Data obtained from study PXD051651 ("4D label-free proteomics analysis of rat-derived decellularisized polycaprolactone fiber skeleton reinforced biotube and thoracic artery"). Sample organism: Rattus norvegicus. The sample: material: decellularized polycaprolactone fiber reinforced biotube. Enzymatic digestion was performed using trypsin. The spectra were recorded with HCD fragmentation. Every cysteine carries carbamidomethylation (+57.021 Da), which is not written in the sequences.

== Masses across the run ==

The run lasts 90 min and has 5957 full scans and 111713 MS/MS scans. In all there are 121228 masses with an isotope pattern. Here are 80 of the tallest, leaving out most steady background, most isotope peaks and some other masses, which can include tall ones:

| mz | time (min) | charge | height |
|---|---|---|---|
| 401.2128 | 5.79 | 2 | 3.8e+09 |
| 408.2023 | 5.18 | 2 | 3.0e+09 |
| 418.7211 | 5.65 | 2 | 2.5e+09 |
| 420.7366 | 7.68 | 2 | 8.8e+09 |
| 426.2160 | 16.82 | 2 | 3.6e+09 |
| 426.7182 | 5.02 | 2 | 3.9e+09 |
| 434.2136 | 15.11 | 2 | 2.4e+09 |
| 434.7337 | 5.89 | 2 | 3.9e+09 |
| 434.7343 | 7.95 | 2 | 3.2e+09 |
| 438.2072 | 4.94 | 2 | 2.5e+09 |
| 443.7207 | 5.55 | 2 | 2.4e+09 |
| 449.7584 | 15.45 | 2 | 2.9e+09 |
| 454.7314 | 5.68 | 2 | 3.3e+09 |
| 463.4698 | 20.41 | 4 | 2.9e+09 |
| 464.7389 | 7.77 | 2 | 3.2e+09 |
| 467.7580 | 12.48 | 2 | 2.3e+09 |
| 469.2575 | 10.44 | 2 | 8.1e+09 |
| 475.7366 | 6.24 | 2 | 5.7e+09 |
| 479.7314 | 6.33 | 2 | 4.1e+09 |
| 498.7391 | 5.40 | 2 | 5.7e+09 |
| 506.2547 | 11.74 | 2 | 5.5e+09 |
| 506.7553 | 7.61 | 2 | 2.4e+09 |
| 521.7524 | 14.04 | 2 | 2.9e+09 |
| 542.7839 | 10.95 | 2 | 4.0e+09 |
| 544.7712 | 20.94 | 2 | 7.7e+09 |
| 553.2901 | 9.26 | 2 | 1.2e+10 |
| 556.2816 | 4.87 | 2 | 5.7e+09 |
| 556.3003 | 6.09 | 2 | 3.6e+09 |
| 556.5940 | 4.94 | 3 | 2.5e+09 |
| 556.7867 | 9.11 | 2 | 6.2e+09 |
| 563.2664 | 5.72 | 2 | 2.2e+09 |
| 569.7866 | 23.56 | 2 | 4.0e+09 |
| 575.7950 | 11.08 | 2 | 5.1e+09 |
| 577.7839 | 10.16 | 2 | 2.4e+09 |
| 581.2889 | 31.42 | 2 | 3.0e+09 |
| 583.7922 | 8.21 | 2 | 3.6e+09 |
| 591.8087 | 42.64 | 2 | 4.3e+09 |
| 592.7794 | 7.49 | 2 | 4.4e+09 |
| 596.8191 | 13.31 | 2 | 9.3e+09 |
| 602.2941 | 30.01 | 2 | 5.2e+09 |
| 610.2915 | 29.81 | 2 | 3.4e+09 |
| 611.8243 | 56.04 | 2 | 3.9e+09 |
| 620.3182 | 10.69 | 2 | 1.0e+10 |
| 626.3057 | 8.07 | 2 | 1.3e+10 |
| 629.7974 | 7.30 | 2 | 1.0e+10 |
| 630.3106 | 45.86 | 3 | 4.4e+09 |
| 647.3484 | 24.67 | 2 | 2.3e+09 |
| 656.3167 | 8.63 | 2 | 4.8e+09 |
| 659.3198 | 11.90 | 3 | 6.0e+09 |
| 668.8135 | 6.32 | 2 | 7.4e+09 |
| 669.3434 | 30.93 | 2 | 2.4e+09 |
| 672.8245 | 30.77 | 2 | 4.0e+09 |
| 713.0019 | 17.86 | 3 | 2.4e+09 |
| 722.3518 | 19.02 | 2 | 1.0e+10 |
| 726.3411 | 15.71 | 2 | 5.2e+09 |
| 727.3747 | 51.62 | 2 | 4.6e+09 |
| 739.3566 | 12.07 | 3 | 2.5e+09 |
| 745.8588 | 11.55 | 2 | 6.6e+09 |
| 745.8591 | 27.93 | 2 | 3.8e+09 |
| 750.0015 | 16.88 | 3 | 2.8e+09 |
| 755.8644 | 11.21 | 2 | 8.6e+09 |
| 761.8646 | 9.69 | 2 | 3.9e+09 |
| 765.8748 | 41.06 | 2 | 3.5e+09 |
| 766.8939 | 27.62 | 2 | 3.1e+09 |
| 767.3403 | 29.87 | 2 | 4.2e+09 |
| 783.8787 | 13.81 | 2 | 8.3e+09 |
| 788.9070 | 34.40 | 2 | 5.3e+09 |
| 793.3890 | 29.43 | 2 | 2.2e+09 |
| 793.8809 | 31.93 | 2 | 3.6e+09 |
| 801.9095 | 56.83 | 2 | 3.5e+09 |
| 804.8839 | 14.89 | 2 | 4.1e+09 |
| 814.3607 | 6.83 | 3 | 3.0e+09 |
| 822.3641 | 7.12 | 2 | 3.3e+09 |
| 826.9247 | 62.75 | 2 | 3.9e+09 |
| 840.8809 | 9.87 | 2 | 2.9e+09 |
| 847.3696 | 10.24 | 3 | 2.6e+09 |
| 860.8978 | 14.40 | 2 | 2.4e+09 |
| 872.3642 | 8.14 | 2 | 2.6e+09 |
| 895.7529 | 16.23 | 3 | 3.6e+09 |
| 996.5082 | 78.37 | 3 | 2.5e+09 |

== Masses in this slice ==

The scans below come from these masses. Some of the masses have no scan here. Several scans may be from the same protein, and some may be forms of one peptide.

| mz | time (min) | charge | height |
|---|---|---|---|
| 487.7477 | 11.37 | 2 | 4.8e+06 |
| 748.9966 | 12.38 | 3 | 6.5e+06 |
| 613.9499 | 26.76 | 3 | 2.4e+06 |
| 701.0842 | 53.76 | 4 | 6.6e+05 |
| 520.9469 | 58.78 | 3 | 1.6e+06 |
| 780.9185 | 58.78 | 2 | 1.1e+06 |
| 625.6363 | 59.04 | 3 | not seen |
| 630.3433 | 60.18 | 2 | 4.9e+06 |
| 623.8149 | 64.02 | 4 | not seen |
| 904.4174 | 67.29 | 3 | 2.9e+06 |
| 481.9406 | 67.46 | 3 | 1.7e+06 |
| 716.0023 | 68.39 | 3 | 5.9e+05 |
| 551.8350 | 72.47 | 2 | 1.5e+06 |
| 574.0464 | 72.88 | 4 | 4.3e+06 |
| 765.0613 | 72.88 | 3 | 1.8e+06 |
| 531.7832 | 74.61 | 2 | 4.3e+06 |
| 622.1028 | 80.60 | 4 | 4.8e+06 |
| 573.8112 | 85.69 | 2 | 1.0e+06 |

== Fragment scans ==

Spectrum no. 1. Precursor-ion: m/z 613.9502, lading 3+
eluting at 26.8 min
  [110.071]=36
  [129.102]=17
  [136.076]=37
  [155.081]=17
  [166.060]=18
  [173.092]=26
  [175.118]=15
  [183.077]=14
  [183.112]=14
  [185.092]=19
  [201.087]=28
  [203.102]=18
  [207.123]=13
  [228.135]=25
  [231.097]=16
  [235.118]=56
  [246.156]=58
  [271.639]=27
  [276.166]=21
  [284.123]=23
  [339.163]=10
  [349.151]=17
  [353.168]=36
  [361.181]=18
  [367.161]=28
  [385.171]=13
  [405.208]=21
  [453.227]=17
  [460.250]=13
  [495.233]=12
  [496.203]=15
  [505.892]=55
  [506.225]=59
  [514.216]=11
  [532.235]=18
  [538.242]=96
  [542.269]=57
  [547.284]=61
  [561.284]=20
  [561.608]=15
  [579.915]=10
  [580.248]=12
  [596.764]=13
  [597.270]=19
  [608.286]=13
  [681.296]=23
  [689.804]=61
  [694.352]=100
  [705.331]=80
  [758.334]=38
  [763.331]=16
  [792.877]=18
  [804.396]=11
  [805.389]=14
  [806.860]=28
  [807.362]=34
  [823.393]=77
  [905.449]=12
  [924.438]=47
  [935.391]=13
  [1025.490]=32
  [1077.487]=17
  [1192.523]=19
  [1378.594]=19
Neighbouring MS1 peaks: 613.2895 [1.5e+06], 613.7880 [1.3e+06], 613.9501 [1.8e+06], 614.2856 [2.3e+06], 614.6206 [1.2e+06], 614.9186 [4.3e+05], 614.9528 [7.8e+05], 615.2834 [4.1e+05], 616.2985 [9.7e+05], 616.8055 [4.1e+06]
Leading candidate: LNPHWDGDTVYHETR - 0.99
Protein: Peroxidasin (Pxdn, A0A0G2JWB6)
What each peak is: 175.118 = y(1) +R; 276.166 = y(2) +T; 405.208 = y(3) +E; 542.269 = y(4) +H; 271.639 = y(4)^2; 705.331 = y(5) +Y; 353.168 = y(5)^2; 804.396 = y(6) +V; 905.449 = y(7) +T; 453.227 = y(7)^2; 1077.487 = y(9) +GD; 1192.523 = y(10) +D; 596.764 = y(10)^2; 1378.594 = y(11) +W; 689.804 = y(11)^2; 758.334 = y(12)^2 +H; 505.892 = y(12)^3; 806.860 = y(13)^2 +P; 538.242 = y(13)^3; 228.135 = b(2) +LN; 935.391 = b(8); 681.296 = y(11)-NH3^2; 608.286 = precursor-NH3^3; 110.071 = H immonium; 136.076 = Y immonium; 506.225 = y(12)^3+i; 597.270 = y(10)^2+i; 807.362 = y(13)^2+i
Apparently also in the isolation window: EATTEFSVDAR, charge 2, m/z 613.29; its peaks: 201.087 = b(2); 246.156 = y(2); 361.181 = y(3); 460.250 = y(4); 547.284 = y(5); 694.352 = y(6); 823.393 = y(7); 924.438 = y(8); 1025.490 = y(9)

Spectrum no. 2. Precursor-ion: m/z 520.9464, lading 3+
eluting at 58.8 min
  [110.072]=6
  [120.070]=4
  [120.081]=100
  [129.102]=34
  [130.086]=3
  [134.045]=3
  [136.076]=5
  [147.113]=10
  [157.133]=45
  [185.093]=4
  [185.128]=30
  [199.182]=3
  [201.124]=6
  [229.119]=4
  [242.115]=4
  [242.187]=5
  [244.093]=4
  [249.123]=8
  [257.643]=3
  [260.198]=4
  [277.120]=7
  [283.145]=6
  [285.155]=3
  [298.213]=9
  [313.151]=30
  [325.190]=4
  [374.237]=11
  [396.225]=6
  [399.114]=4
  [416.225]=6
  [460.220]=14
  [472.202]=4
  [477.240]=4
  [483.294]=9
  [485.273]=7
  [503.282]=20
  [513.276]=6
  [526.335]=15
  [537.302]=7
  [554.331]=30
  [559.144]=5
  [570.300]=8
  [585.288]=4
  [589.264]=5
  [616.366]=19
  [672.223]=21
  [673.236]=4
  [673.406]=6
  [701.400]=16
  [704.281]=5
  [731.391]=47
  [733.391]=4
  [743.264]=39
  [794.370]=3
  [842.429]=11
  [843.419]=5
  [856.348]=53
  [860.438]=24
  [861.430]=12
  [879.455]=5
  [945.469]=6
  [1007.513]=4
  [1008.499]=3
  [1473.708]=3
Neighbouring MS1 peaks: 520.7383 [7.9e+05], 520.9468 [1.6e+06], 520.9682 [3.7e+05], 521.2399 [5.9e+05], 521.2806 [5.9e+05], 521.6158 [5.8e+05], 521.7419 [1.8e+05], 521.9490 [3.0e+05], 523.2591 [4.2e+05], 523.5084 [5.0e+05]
Leading candidate: KIPSGAFEDLENLK - 0.99
Protein: Peroxidasin (Pxdn, A0A0G2JWB6)
What each peak is: 147.113 = y(1) +K; 260.198 = y(2) +L; 374.237 = y(3) +N; 503.282 = y(4) +E; 616.366 = y(5) +L; 731.391 = y(6) +D; 860.438 = y(7) +E; 1007.513 = y(8) +F; 242.187 = b(2) +KI; 483.294 = b(5) +PSG; 554.331 = b(6) +A; 701.400 = b(7) +F; 945.469 = b(9) +ED; 129.102 = y(1)-H2O; 130.086 = y(1)-NH3; 485.273 = y(4)-H2O; 842.429 = y(7)-H2O; 537.302 = b(6)-NH3; 526.335 = a(6); 673.406 = a(7); 185.093 = PS internal; 201.124 = DL-CO internal; 229.119 = DL internal; 242.115 = PSG internal; 244.093 = EN internal; 249.123 = FE-CO internal; 277.120 = FE internal; 313.151 = PSGA internal; 460.220 = PSGAF internal; 472.202 = DLEN internal; 589.264 = PSGAFE internal; 120.081 = F immonium

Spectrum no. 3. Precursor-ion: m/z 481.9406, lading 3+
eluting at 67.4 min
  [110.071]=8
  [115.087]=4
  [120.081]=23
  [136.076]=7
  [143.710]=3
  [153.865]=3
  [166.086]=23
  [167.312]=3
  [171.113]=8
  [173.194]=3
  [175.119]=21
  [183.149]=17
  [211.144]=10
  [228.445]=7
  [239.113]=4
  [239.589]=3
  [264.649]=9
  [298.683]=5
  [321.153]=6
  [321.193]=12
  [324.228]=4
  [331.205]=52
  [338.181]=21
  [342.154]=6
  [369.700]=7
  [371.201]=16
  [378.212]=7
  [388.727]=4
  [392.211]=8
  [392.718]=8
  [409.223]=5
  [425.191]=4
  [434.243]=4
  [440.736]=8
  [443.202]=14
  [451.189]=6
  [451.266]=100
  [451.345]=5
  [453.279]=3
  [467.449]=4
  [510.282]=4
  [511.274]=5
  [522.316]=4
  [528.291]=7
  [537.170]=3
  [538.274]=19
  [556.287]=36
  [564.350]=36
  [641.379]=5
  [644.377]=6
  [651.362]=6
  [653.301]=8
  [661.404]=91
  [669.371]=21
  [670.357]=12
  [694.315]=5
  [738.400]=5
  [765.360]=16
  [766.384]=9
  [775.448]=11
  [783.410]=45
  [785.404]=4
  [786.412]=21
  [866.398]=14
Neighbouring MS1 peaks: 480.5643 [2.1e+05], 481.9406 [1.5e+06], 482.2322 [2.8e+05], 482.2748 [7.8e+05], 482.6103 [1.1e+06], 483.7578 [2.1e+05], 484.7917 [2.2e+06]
Leading candidate: FGHTLINPLLYR - 0.99
Protein: Peroxidasin (Pxdn, A0A0G2JWB6)
What each peak is: 175.119 = y(1) +R; 338.181 = y(2) +Y; 451.266 = y(3) +L; 564.350 = y(4) +L; 661.404 = y(5) +P; 331.205 = y(5)^2; 775.448 = y(6) +N; 342.154 = b(3) +FGH; 443.202 = b(4) +T; 556.287 = b(5) +L; 669.371 = b(6) +I; 783.410 = b(7) +N; 392.211 = b(7)^2; 440.736 = b(8)^2 +P; 321.153 = y(2)-NH3; 434.243 = y(3)-NH3; 644.377 = y(5)-NH3; 425.191 = b(4)-H2O; 538.274 = b(5)-H2O; 651.362 = b(6)-H2O; 766.384 = b(7)-NH3; 528.291 = a(5); 641.379 = a(6); 183.149 = PL-CO internal; 211.144 = PL internal; 239.113 = HT internal; 324.228 = PLL internal; 110.071 = H immonium; 120.081 = F immonium; 136.076 = Y immonium

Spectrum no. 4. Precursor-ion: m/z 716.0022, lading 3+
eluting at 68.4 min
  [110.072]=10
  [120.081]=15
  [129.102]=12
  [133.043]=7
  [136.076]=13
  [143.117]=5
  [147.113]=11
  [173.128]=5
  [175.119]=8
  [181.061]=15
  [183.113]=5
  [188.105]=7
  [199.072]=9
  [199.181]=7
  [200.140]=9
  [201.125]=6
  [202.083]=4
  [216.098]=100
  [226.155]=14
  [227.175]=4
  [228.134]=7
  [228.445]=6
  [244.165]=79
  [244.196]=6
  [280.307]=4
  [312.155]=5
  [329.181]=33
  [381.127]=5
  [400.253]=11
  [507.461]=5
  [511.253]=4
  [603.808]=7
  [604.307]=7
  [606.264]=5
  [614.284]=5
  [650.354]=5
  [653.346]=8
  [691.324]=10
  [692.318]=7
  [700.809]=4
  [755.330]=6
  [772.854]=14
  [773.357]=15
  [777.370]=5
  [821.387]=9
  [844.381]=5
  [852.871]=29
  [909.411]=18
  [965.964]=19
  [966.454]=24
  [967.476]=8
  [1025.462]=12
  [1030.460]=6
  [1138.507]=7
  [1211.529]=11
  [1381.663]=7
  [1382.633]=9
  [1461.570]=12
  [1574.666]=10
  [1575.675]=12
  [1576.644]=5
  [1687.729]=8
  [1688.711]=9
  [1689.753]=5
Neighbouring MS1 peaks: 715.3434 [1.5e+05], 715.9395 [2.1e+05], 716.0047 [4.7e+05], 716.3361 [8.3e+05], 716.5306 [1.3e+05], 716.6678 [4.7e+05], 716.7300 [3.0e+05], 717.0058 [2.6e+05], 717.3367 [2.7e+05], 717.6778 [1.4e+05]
Leading candidate: SQLLCYGLWDHEEDGVPK - 0.99
Protein: Piezo-type mechanosensitive ion channel component 1 (Piezo1, Q0KL00)
What each peak is: 147.113 = y(1) +K; 244.165 = y(2) +P; 400.253 = y(4) +GV; 773.357 = y(7) +EED; 1025.462 = y(9) +DH; 1211.529 = y(10) +W; 606.264 = y(10)^2; 691.324 = y(12)^2 +GL; 772.854 = y(13)^2 +Y; 852.871 = y(14)^2 +C; 909.411 = y(15)^2 +L; 965.964 = y(16)^2 +L; 216.098 = b(2) +SQ; 329.181 = b(3) +L; 129.102 = y(1)-H2O; 226.155 = y(2)-H2O; 1687.729 = y(14)-NH3; 199.072 = b(2)-NH3; 312.155 = b(3)-NH3; 188.105 = a(2); 199.181 = LL-CO internal; 227.175 = LL internal; 110.072 = H immonium; 133.043 = C(cam) immonium; 136.076 = Y immonium

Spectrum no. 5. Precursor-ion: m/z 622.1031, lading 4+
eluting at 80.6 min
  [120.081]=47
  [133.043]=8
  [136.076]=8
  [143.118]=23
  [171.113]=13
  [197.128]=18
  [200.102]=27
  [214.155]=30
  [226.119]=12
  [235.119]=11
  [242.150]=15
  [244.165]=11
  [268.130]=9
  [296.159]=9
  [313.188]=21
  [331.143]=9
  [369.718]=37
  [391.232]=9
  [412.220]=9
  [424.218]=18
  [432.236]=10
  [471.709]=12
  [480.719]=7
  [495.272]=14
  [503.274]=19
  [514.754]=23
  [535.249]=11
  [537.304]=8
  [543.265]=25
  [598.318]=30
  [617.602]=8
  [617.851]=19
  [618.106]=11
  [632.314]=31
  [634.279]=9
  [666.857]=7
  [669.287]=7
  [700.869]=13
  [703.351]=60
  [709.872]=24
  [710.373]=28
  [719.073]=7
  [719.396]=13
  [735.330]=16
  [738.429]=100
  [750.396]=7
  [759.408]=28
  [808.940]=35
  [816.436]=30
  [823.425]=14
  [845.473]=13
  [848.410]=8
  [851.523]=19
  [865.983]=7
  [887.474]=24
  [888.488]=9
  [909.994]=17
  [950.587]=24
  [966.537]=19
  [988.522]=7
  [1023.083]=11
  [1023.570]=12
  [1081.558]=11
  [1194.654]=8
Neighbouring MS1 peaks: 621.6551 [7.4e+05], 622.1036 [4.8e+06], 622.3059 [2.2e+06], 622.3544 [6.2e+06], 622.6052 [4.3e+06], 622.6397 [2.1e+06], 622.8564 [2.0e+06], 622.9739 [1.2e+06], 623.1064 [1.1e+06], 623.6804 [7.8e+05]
Leading candidate: QLAQLLEGRPDQSVVIPHLFPK - 0.99
Protein: Piezo-type mechanosensitive ion channel component 1 (Piezo1, Q0KL00)
What each peak is: 244.165 = y(2) +PK; 391.232 = y(3) +F; 738.429 = y(6) +PHL; 369.718 = y(6)^2; 851.523 = y(7) +I; 950.587 = y(8) +V; 845.473 = y(15)^2; 909.994 = y(16)^2 +E; 966.537 = y(17)^2 +L; 1023.083 = y(18)^2 +L; 242.150 = b(2) +QL; 313.188 = b(3) +A; 296.159 = b(3)-NH3; 424.218 = b(4)-NH3; 537.304 = b(5)-NH3; 666.857 = b(12)-NH3^2; 709.872 = b(13)-H2O^2; 710.373 = b(13)-NH3^2; 759.408 = b(14)-H2O^2; 808.940 = b(15)-H2O^2; 865.983 = b(16)-NH3^2; 214.155 = a(2); 617.602 = precursor-H2O^4; 617.851 = precursor-NH3^4; 200.102 = AQ internal; 235.119 = PH internal; 495.272 = PHLF internal; 120.081 = F immonium; 618.106 = precursor-NH3^4+i
Apparently also in the isolation window: AVCMLSNTTAIAEAWAR, charge 3, m/z 622.31; its peaks: 171.113 = b(2); 331.143 = b(3); 432.236 = y(3); 503.274 = y(4); 632.314 = y(5); 703.351 = y(6); 816.436 = y(7); 887.474 = y(8); 988.522 = y(9)

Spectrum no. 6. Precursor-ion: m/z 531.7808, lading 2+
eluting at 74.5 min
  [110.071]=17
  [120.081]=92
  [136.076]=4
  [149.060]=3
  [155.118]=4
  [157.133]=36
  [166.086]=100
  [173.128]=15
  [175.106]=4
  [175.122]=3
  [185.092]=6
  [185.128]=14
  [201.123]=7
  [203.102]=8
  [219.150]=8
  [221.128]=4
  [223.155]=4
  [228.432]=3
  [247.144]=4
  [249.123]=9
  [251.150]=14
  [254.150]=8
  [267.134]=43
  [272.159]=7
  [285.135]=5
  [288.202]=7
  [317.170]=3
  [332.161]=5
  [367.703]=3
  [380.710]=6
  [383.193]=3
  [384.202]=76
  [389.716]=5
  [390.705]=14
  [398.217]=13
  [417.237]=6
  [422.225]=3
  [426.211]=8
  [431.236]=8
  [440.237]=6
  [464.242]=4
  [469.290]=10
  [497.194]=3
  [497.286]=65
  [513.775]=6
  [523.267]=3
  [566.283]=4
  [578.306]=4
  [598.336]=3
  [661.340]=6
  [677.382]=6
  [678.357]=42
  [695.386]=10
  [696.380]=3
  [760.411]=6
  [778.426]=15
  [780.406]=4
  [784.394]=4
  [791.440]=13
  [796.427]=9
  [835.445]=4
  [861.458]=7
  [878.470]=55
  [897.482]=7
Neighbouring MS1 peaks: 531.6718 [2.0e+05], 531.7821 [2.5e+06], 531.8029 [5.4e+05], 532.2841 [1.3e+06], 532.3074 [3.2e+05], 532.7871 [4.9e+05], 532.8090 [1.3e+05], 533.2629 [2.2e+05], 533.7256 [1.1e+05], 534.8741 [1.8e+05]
Leading candidate: not identified

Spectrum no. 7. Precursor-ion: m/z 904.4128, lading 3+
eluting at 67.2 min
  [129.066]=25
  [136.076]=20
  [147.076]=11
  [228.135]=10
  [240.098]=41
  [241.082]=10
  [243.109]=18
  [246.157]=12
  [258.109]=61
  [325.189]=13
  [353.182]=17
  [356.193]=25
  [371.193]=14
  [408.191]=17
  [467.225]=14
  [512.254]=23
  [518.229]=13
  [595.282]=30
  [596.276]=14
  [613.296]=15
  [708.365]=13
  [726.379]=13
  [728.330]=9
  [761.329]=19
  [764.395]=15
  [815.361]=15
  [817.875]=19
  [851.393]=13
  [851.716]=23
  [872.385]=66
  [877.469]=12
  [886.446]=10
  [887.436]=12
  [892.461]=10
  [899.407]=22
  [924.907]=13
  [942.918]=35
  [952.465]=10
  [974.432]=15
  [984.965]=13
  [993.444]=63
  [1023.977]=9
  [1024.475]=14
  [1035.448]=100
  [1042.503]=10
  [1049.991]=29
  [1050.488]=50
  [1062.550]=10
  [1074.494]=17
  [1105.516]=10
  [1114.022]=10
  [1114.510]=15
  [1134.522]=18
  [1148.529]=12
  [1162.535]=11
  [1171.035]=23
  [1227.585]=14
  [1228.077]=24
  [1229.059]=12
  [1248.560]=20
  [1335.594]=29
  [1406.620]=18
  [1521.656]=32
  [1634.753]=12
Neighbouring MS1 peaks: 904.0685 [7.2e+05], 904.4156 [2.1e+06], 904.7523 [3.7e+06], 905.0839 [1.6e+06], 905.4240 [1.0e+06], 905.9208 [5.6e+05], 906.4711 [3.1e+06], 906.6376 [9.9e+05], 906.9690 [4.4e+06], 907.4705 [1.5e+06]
Leading candidate: EQINQLTSYIDASNVYGSTDHEAR - 0.90
Protein: Peroxidasin (Pxdn, A0A0G2JWB6)
What each peak is: 246.157 = y(2) +AR; 512.254 = y(4) +HE; 728.330 = y(6) +TD; 815.361 = y(7) +S; 408.191 = y(7)^2; 872.385 = y(8) +G; 1035.448 = y(9) +Y; 518.229 = y(9)^2; 1134.522 = y(10) +V; 1248.560 = y(11) +N; 1335.594 = y(12) +S; 1406.620 = y(13) +A; 1521.656 = y(14) +D; 761.329 = y(14)^2; 1634.753 = y(15) +I; 817.875 = y(15)^2; 899.407 = y(16)^2 +Y; 942.918 = y(17)^2 +S; 993.444 = y(18)^2 +T; 1049.991 = y(19)^2 +L; 1114.022 = y(20)^2 +Q; 1171.035 = y(21)^2 +N; 1227.585 = y(22)^2 +I; 258.109 = b(2) +EQ; 371.193 = b(3) +I; 613.296 = b(5) +NQ; 726.379 = b(6) +L; 1105.516 = y(20)-NH3^2; 1162.535 = y(21)-NH3^2; 240.098 = b(2)-H2O; 241.082 = b(2)-NH3; 353.182 = b(3)-H2O; 467.225 = b(4)-H2O; 595.282 = b(5)-H2O; 596.276 = b(5)-NH3; 708.365 = b(6)-H2O; 228.135 = IN internal; 243.109 = NQ internal; 356.193 = QIN internal; 136.076 = Y immonium; 1050.488 = y(19)^2+i; 1228.077 = y(22)^2+i

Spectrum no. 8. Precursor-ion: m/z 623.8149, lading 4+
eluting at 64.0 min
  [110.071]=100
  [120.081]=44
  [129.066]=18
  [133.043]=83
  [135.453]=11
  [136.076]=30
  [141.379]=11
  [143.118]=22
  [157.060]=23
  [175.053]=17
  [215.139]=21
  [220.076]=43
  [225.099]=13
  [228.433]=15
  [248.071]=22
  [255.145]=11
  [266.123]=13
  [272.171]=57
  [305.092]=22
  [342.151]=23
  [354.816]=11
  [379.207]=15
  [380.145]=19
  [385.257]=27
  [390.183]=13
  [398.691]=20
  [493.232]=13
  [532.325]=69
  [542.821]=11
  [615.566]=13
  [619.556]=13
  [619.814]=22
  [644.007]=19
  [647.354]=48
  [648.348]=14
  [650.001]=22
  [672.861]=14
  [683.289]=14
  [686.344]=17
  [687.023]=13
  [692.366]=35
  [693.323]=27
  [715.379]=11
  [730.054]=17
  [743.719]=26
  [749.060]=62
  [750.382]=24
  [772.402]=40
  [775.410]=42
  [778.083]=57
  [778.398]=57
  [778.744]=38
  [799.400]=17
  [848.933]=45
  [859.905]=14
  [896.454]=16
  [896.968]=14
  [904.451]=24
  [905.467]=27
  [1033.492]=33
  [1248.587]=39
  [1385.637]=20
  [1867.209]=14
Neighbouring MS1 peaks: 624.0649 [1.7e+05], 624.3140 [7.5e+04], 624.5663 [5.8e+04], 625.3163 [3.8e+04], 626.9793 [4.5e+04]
Leading candidate: CSGIGAHLVVIHSQEEQDFLPR - 0.99
Protein: Dendritic cell inhibitory receptor 3 (Clec4a3, A6ILG4)
What each peak is: 272.171 = y(2) +PR; 385.257 = y(3) +L; 532.325 = y(4) +F; 647.354 = y(5) +D; 775.410 = y(6) +Q; 904.451 = y(7) +E; 1033.492 = y(8) +E; 1248.587 = y(10) +SQ; 1385.637 = y(11) +H; 693.323 = y(11)^2; 799.400 = y(13)^2 +VI; 848.933 = y(14)^2 +V; 905.467 = y(15)^2 +L; 692.366 = y(18)^3 +GAH; 730.054 = y(19)^3 +I; 749.060 = y(20)^3 +G; 778.083 = y(21)^3 +S; 248.071 = b(2) +CS; 305.092 = b(3) +G; 683.289 = b(7); 342.151 = b(7)^2; 398.691 = b(8)^2 +L; 255.145 = y(2)-NH3; 379.207 = y(6)-H2O^2; 896.968 = y(15)-NH3^2; 133.043 = a(1); 220.076 = a(2); 619.556 = precursor-NH3^4; 129.066 = GA internal; 225.099 = HS internal; 266.123 = GAH internal; 110.071 = H immonium; 120.081 = F immonium

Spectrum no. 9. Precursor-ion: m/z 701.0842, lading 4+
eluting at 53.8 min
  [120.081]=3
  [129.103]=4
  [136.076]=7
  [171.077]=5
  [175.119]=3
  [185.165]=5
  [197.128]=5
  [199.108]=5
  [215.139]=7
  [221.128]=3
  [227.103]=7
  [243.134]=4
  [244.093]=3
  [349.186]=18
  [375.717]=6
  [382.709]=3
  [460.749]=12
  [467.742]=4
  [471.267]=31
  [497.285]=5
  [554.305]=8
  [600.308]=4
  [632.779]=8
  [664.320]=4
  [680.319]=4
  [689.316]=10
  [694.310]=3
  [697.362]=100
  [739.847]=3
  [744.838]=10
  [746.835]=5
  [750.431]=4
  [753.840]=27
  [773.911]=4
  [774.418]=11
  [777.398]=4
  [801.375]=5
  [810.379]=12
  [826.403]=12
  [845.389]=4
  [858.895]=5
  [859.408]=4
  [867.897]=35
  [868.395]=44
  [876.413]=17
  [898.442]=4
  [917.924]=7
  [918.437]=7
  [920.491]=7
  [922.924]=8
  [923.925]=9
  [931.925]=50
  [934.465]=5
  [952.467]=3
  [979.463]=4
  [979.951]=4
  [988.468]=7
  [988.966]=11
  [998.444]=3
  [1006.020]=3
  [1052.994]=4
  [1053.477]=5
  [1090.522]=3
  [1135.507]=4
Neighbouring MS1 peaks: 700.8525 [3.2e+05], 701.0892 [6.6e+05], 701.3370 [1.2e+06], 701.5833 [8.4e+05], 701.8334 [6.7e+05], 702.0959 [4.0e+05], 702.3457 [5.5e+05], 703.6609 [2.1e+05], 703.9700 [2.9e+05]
Leading candidate: EIPREDEEHELELDQLEPEPQAR - 0.99
Protein: Piezo-type mechanosensitive ion channel component 1 (Piezo1, Q0KL00)
What each peak is: 175.119 = y(1) +R; 471.267 = y(4) +PQA; 600.308 = y(5) +E; 697.362 = y(6) +P; 349.186 = y(6)^2; 826.403 = y(7) +E; 243.134 = b(2) +EI; 998.444 = b(8); 1135.507 = b(9) +H; 632.779 = b(10)^2 +E; 689.316 = b(11)^2 +L; 753.840 = b(12)^2 +E; 810.379 = b(13)^2 +L; 867.897 = b(14)^2 +D; 931.925 = b(15)^2 +Q; 988.468 = b(16)^2 +L; 1052.994 = b(17)^2 +E; 876.413 = b(22)^3; 680.319 = b(11)-H2O^2; 744.838 = b(12)-H2O^2; 801.375 = b(13)-H2O^2; 858.895 = b(14)-H2O^2; 922.924 = b(15)-H2O^2; 979.463 = b(16)-H2O^2; 979.951 = b(16)-NH3^2; 215.139 = a(2); 199.108 = EP-CO internal; 227.103 = EP internal; 244.093 = DQ internal; 868.395 = b(14)^2+i; 988.966 = b(16)^2+i

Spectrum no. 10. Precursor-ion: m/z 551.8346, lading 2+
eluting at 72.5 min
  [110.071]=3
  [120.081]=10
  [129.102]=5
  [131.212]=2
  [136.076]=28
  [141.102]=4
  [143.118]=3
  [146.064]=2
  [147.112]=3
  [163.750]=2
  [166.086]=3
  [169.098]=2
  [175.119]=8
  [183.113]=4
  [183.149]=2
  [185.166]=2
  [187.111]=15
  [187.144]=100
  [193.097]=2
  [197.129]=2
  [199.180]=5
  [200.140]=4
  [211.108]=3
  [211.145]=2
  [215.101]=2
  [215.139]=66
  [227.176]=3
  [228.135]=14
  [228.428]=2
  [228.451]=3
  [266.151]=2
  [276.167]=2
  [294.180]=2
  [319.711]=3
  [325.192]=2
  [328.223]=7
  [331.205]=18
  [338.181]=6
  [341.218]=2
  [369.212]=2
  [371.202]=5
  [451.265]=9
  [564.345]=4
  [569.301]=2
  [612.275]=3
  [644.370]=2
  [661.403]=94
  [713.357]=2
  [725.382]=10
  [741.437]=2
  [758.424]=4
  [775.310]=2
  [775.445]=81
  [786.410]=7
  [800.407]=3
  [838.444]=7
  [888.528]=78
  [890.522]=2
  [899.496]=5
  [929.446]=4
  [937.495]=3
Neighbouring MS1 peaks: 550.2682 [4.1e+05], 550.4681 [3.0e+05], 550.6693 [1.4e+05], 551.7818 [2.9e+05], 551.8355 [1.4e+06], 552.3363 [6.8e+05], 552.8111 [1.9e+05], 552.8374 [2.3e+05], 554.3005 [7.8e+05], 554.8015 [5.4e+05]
Against scan 3, the neutral mass is about 341.15 Da lighter. The peaks in common include that scan's y(1), y(2), y(3), y(4), y(5), y(5)^2 and y(6). Moved by the same mass: that scan's b(5) to 215.139 (b(2) here), b(6) to 328.223 (b(3) here).
Leading candidate: TLINPLLYR - 0.99
Protein: Peroxidasin (Pxdn, A0A0G2JWB6)
What each peak is: 175.119 = y(1) +R; 338.181 = y(2) +Y; 451.265 = y(3) +L; 564.345 = y(4) +L; 661.403 = y(5) +P; 331.205 = y(5)^2; 775.445 = y(6) +N; 888.528 = y(7) +I; 215.139 = b(2) +TL; 328.223 = b(3) +I; 644.370 = y(5)-NH3; 758.424 = y(6)-NH3; 197.129 = b(2)-H2O; 187.144 = a(2); 183.149 = PL-CO internal; 199.180 = LI-CO internal; 200.140 = IN-CO internal; 211.145 = PL internal; 227.176 = LI internal; 228.135 = IN internal; 341.218 = LIN internal; 136.076 = Y immonium

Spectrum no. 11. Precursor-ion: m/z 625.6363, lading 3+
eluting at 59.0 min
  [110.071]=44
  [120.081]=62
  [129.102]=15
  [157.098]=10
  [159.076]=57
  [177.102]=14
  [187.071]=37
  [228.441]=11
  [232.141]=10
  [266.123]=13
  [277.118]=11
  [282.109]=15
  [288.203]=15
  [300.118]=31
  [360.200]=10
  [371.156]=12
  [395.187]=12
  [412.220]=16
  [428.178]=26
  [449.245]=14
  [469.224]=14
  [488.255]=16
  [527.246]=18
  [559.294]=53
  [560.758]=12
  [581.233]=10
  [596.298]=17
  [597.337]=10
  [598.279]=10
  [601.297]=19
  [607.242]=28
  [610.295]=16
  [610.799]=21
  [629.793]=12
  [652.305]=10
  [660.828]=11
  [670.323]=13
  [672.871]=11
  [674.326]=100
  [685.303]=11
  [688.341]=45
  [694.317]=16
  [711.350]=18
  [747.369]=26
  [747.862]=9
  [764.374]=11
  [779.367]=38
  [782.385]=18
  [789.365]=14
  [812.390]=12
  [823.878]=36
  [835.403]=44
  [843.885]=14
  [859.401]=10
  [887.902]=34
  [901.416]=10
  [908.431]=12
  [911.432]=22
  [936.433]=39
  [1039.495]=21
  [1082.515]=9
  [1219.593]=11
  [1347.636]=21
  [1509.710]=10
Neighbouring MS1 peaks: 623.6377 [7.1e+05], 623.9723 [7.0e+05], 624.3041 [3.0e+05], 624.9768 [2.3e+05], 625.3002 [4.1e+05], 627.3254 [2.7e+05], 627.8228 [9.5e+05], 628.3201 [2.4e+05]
Leading candidate: IPELEEAEQFEAQQGR as its M+1 isotope - 0.99
Protein: Piezo-type mechanosensitive ion channel component 1 (Piezo1, Q0KL00)
What each peak is: 232.141 = y(2) +GR; 360.200 = y(3) +Q; 488.255 = y(4) +Q; 559.294 = y(5) +A; 688.341 = y(6) +E; 835.403 = y(7) +F; 711.350 = b(6); 782.385 = b(7) +A; 911.432 = b(8) +E; 1039.495 = b(9) +Q; 670.323 = y(6)-H2O; 823.878 = y(14)-NH3^2; 764.374 = b(7)-H2O; 120.081 = F immonium

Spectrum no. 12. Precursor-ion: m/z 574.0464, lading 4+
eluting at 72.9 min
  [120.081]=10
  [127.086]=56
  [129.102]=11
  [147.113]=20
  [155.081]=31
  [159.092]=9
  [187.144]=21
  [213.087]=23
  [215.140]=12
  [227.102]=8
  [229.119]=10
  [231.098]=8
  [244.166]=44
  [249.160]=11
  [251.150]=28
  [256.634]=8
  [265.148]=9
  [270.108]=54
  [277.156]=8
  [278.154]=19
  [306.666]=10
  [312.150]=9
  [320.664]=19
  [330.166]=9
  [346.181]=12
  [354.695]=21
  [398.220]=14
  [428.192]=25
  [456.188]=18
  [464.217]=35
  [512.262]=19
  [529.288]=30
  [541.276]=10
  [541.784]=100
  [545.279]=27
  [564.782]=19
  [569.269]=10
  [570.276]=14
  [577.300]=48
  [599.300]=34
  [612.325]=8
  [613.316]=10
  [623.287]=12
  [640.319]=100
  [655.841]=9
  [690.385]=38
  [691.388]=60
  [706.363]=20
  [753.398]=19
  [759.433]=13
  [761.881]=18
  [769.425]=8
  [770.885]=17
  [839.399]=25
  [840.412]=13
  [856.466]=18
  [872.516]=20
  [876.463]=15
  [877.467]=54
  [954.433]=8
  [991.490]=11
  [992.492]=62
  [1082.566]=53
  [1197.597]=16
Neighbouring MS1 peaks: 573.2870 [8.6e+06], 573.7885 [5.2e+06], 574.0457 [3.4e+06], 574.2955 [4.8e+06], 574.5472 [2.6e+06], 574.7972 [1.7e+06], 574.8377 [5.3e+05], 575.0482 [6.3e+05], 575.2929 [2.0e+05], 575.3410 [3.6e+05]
Leading candidate: LHFNQIETLDPESFQHLPK - 0.99
Protein: Peroxidasin (Pxdn, A0A0G2JWB6)
What each peak is: 147.113 = y(1) +K; 244.166 = y(2) +P; 856.466 = y(7); 1082.566 = y(9) +PE; 541.784 = y(9)^2; 1197.597 = y(10) +D; 599.300 = y(10)^2; 655.841 = y(11)^2 +L; 706.363 = y(12)^2 +T; 770.885 = y(13)^2 +E; 251.150 = b(2) +LH; 398.220 = b(3) +F; 512.262 = b(4) +N; 256.634 = b(4)^2; 640.319 = b(5) +Q; 320.664 = b(5)^2; 753.398 = b(6) +I; 129.102 = y(1)-H2O; 761.881 = y(13)-H2O^2; 623.287 = b(5)-NH3; 312.150 = b(5)-NH3^2; 612.325 = a(5); 330.166 = TLD internal; 120.081 = F immonium

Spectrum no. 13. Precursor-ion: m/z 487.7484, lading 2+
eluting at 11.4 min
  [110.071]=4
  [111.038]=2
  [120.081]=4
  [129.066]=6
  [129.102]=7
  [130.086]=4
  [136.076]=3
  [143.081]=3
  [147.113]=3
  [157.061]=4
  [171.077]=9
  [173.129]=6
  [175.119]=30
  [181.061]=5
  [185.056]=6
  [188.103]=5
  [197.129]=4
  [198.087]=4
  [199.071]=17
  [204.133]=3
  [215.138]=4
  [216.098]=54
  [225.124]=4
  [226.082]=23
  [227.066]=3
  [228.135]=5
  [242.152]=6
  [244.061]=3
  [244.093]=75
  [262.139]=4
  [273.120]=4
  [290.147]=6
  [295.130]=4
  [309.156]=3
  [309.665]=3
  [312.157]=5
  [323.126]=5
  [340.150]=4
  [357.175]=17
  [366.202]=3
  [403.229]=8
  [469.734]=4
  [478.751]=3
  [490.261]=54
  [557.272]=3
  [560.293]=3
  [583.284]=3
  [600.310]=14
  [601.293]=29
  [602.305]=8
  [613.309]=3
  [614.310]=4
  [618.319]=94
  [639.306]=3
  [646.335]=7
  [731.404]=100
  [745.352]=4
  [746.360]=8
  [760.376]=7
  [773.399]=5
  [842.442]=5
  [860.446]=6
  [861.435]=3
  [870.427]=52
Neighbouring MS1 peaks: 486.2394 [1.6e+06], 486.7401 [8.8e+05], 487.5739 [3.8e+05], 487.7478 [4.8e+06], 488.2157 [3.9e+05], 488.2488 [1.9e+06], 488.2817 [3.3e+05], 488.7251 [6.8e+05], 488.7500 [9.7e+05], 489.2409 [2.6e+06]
Leading candidate: NEIQSIDR - 0.99
Protein: Peroxidasin (Pxdn, A0A0G2JWB6)
What each peak is: 175.119 = y(1) +R; 290.147 = y(2) +D; 403.229 = y(3) +I; 490.261 = y(4) +S; 618.319 = y(5) +Q; 309.665 = y(5)^2; 731.404 = y(6) +I; 366.202 = y(6)^2; 860.446 = y(7) +E; 244.093 = b(2) +NE; 357.175 = b(3) +I; 273.120 = y(2)-NH3; 600.310 = y(5)-H2O; 601.293 = y(5)-NH3; 842.442 = y(7)-H2O; 226.082 = b(2)-H2O; 227.066 = b(2)-NH3; 340.150 = b(3)-NH3; 216.098 = a(2); 242.152 = IQ internal

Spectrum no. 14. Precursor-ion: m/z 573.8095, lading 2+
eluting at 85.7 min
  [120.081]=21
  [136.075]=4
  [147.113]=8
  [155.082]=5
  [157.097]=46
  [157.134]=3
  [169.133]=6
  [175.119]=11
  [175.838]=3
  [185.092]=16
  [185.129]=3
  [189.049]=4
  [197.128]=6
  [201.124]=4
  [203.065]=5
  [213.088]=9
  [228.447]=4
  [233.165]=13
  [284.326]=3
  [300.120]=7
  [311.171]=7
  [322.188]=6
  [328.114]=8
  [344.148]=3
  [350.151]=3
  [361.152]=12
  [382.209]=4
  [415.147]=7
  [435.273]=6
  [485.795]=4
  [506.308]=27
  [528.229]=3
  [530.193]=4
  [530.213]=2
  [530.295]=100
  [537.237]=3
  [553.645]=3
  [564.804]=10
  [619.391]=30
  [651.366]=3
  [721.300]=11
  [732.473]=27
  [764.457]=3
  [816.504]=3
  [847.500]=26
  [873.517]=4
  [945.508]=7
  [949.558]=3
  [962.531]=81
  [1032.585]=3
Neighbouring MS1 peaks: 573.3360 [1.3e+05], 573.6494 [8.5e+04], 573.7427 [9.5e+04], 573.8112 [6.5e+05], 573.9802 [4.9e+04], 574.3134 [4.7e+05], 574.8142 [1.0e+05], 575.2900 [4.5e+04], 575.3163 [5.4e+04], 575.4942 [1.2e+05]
Leading candidate: SPN(+0.98)DLLALFR - 0.99
Protein: Peroxidasin (Pxdn, A0A0G2JWB6)
What each peak is: 175.119 = y(1) +R; 322.188 = y(2) +F; 435.273 = y(3) +L; 506.308 = y(4) +A; 619.391 = y(5) +L; 732.473 = y(6) +L; 847.500 = y(7) +D; 962.531 = y(8) +N(+0.98); 530.295 = y(9)^2 +P; 185.092 = b(2) +SP; 300.120 = b(3) +N(+0.98); 415.147 = b(4) +D; 528.229 = b(5) +L; 945.508 = y(8)-NH3; 157.097 = a(2); 564.804 = precursor-H2O^2; 157.134 = LA-CO internal; 185.129 = LA internal; 213.088 = PN(+0.98) internal; 328.114 = PN(+0.98)D internal; 344.148 = N(+0.98)DL internal; 120.081 = F immonium

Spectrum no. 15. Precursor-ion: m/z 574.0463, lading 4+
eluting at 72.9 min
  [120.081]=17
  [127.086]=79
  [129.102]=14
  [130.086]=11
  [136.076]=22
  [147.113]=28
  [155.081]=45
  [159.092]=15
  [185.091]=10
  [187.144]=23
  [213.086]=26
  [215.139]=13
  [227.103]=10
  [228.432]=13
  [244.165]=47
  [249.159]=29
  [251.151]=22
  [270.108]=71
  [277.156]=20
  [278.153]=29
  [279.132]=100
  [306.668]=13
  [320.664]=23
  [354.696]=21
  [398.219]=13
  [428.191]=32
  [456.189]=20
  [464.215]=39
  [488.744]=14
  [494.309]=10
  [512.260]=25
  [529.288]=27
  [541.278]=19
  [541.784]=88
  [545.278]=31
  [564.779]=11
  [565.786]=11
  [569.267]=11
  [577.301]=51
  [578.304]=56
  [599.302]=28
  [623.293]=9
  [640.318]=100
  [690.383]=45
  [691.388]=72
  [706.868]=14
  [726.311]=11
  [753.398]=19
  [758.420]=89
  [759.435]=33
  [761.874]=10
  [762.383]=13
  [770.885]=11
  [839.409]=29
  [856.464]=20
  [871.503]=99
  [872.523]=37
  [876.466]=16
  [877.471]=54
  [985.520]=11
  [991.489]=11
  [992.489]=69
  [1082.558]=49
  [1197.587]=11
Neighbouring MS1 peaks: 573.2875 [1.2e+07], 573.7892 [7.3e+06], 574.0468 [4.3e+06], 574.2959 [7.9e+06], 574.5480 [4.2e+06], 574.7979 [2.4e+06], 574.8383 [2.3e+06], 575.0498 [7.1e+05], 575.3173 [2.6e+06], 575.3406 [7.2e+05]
The same precursor as scan 12 and at about the same time. Recurring here: scan 12's y(1), y(2), y(7), y(9), y(9)^2, y(10), y(10)^2 and y(13)^2.
Leading candidate: LHFNQIETLDPESFQHLPK - 0.99
Protein: Peroxidasin (Pxdn, A0A0G2JWB6)
What each peak is: 147.113 = y(1) +K; 244.165 = y(2) +P; 494.309 = y(4) +HL; 856.464 = y(7) +SFQ; 985.520 = y(8) +E; 1082.558 = y(9) +P; 541.784 = y(9)^2; 1197.587 = y(10) +D; 599.302 = y(10)^2; 770.885 = y(13)^2 +ETL; 251.151 = b(2) +LH; 398.219 = b(3) +F; 512.260 = b(4) +N; 640.318 = b(5) +Q; 320.664 = b(5)^2; 753.398 = b(6) +I; 129.102 = y(1)-H2O; 130.086 = y(1)-NH3; 761.874 = y(13)-H2O^2; 623.293 = b(5)-NH3; 120.081 = F immonium

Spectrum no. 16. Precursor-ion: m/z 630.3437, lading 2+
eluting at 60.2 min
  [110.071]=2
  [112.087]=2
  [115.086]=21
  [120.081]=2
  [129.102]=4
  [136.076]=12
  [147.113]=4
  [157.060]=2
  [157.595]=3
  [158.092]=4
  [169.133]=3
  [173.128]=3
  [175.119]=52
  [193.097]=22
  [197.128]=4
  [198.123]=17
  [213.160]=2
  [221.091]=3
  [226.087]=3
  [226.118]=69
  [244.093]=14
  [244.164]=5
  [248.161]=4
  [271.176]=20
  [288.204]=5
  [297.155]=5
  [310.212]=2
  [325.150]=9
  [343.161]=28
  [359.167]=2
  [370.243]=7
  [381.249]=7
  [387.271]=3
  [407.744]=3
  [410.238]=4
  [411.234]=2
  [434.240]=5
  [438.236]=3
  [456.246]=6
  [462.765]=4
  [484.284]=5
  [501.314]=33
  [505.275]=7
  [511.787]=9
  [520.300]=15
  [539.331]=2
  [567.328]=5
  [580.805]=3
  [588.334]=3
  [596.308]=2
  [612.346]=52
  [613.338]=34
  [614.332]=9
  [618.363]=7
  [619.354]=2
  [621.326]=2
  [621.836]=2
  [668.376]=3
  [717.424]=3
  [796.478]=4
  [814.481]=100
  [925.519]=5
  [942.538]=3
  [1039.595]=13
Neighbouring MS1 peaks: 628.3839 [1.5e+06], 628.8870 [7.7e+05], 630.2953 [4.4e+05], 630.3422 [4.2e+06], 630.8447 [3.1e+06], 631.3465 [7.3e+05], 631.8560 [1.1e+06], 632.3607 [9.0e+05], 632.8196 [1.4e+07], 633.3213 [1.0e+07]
Leading candidate: GYPQPVIAWTK - 0.99
Protein: Peroxidasin (Pxdn, A0A0G2JWB6)
What each peak is: 147.113 = y(1) +K; 248.161 = y(2) +T; 434.240 = y(3) +W; 505.275 = y(4) +A; 618.363 = y(5) +I; 717.424 = y(6) +V; 814.481 = y(7) +P; 407.744 = y(7)^2; 942.538 = y(8) +Q; 1039.595 = y(9) +P; 520.300 = y(9)^2; 221.091 = b(2) +GY; 129.102 = y(1)-H2O; 796.478 = y(7)-H2O; 925.519 = y(8)-NH3; 462.765 = y(8)-H2O^2; 511.787 = y(9)-NH3^2; 193.097 = a(2); 310.212 = PVI internal; 381.249 = PVIA internal; 567.328 = PVIAW internal; 668.376 = PVIAWT internal; 136.076 = Y immonium

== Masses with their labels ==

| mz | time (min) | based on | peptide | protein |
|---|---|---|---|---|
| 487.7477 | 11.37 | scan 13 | NEIQSIDR | Pxdn |
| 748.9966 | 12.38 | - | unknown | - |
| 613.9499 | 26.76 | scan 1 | LNPHWDGDTVYHETR | Pxdn |
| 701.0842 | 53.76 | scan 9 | EIPREDEEHELELDQLEPEPQAR | Piezo1 |
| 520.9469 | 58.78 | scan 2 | KIPSGAFEDLENLK | Pxdn |
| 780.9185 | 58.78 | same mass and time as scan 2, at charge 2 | KIPSGAFEDLENLK | Pxdn |
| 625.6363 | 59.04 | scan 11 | IPELEEAEQFEAQQGR as its M+1 isotope | Piezo1 |
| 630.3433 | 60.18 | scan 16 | GYPQPVIAWTK | Pxdn |
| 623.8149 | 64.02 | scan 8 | CSGIGAHLVVIHSQEEQDFLPR | Clec4a3 |
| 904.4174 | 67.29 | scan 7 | EQINQLTSYIDASNVYGSTDHEAR | Pxdn |
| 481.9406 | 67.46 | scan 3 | FGHTLINPLLYR | Pxdn |
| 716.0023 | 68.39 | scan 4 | SQLLCYGLWDHEEDGVPK | Piezo1 |
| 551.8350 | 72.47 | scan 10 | TLINPLLYR | Pxdn |
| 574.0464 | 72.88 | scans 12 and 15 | LHFNQIETLDPESFQHLPK | Pxdn |
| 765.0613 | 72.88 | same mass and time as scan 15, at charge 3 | LHFNQIETLDPESFQHLPK | Pxdn |
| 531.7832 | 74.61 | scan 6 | unknown | - |
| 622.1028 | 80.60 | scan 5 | QLAQLLEGRPDQSVVIPHLFPK | Piezo1 |
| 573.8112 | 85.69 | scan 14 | SPN(+0.98)DLLALFR | Pxdn |

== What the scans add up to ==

- Scans 1, 2, 3, 7, 10, 12, 13, 14, 15 and 16: 9 peptides of Peroxidasin (Pxdn, A0A0G2JWB6). These scans cover residues 97-110, 117-124, 138-156, 455-465, 650-659, 898-921, 1002-1016 and 1069-1080 of its 1475 residues.
- Scans 4, 5, 9 and 11: 4 peptides of Piezo-type mechanosensitive ion channel component 1 (Piezo1, Q0KL00). These scans cover residues 341-363, 1643-1658, 1785-1802 and 2341-2362 of its 2535 residues.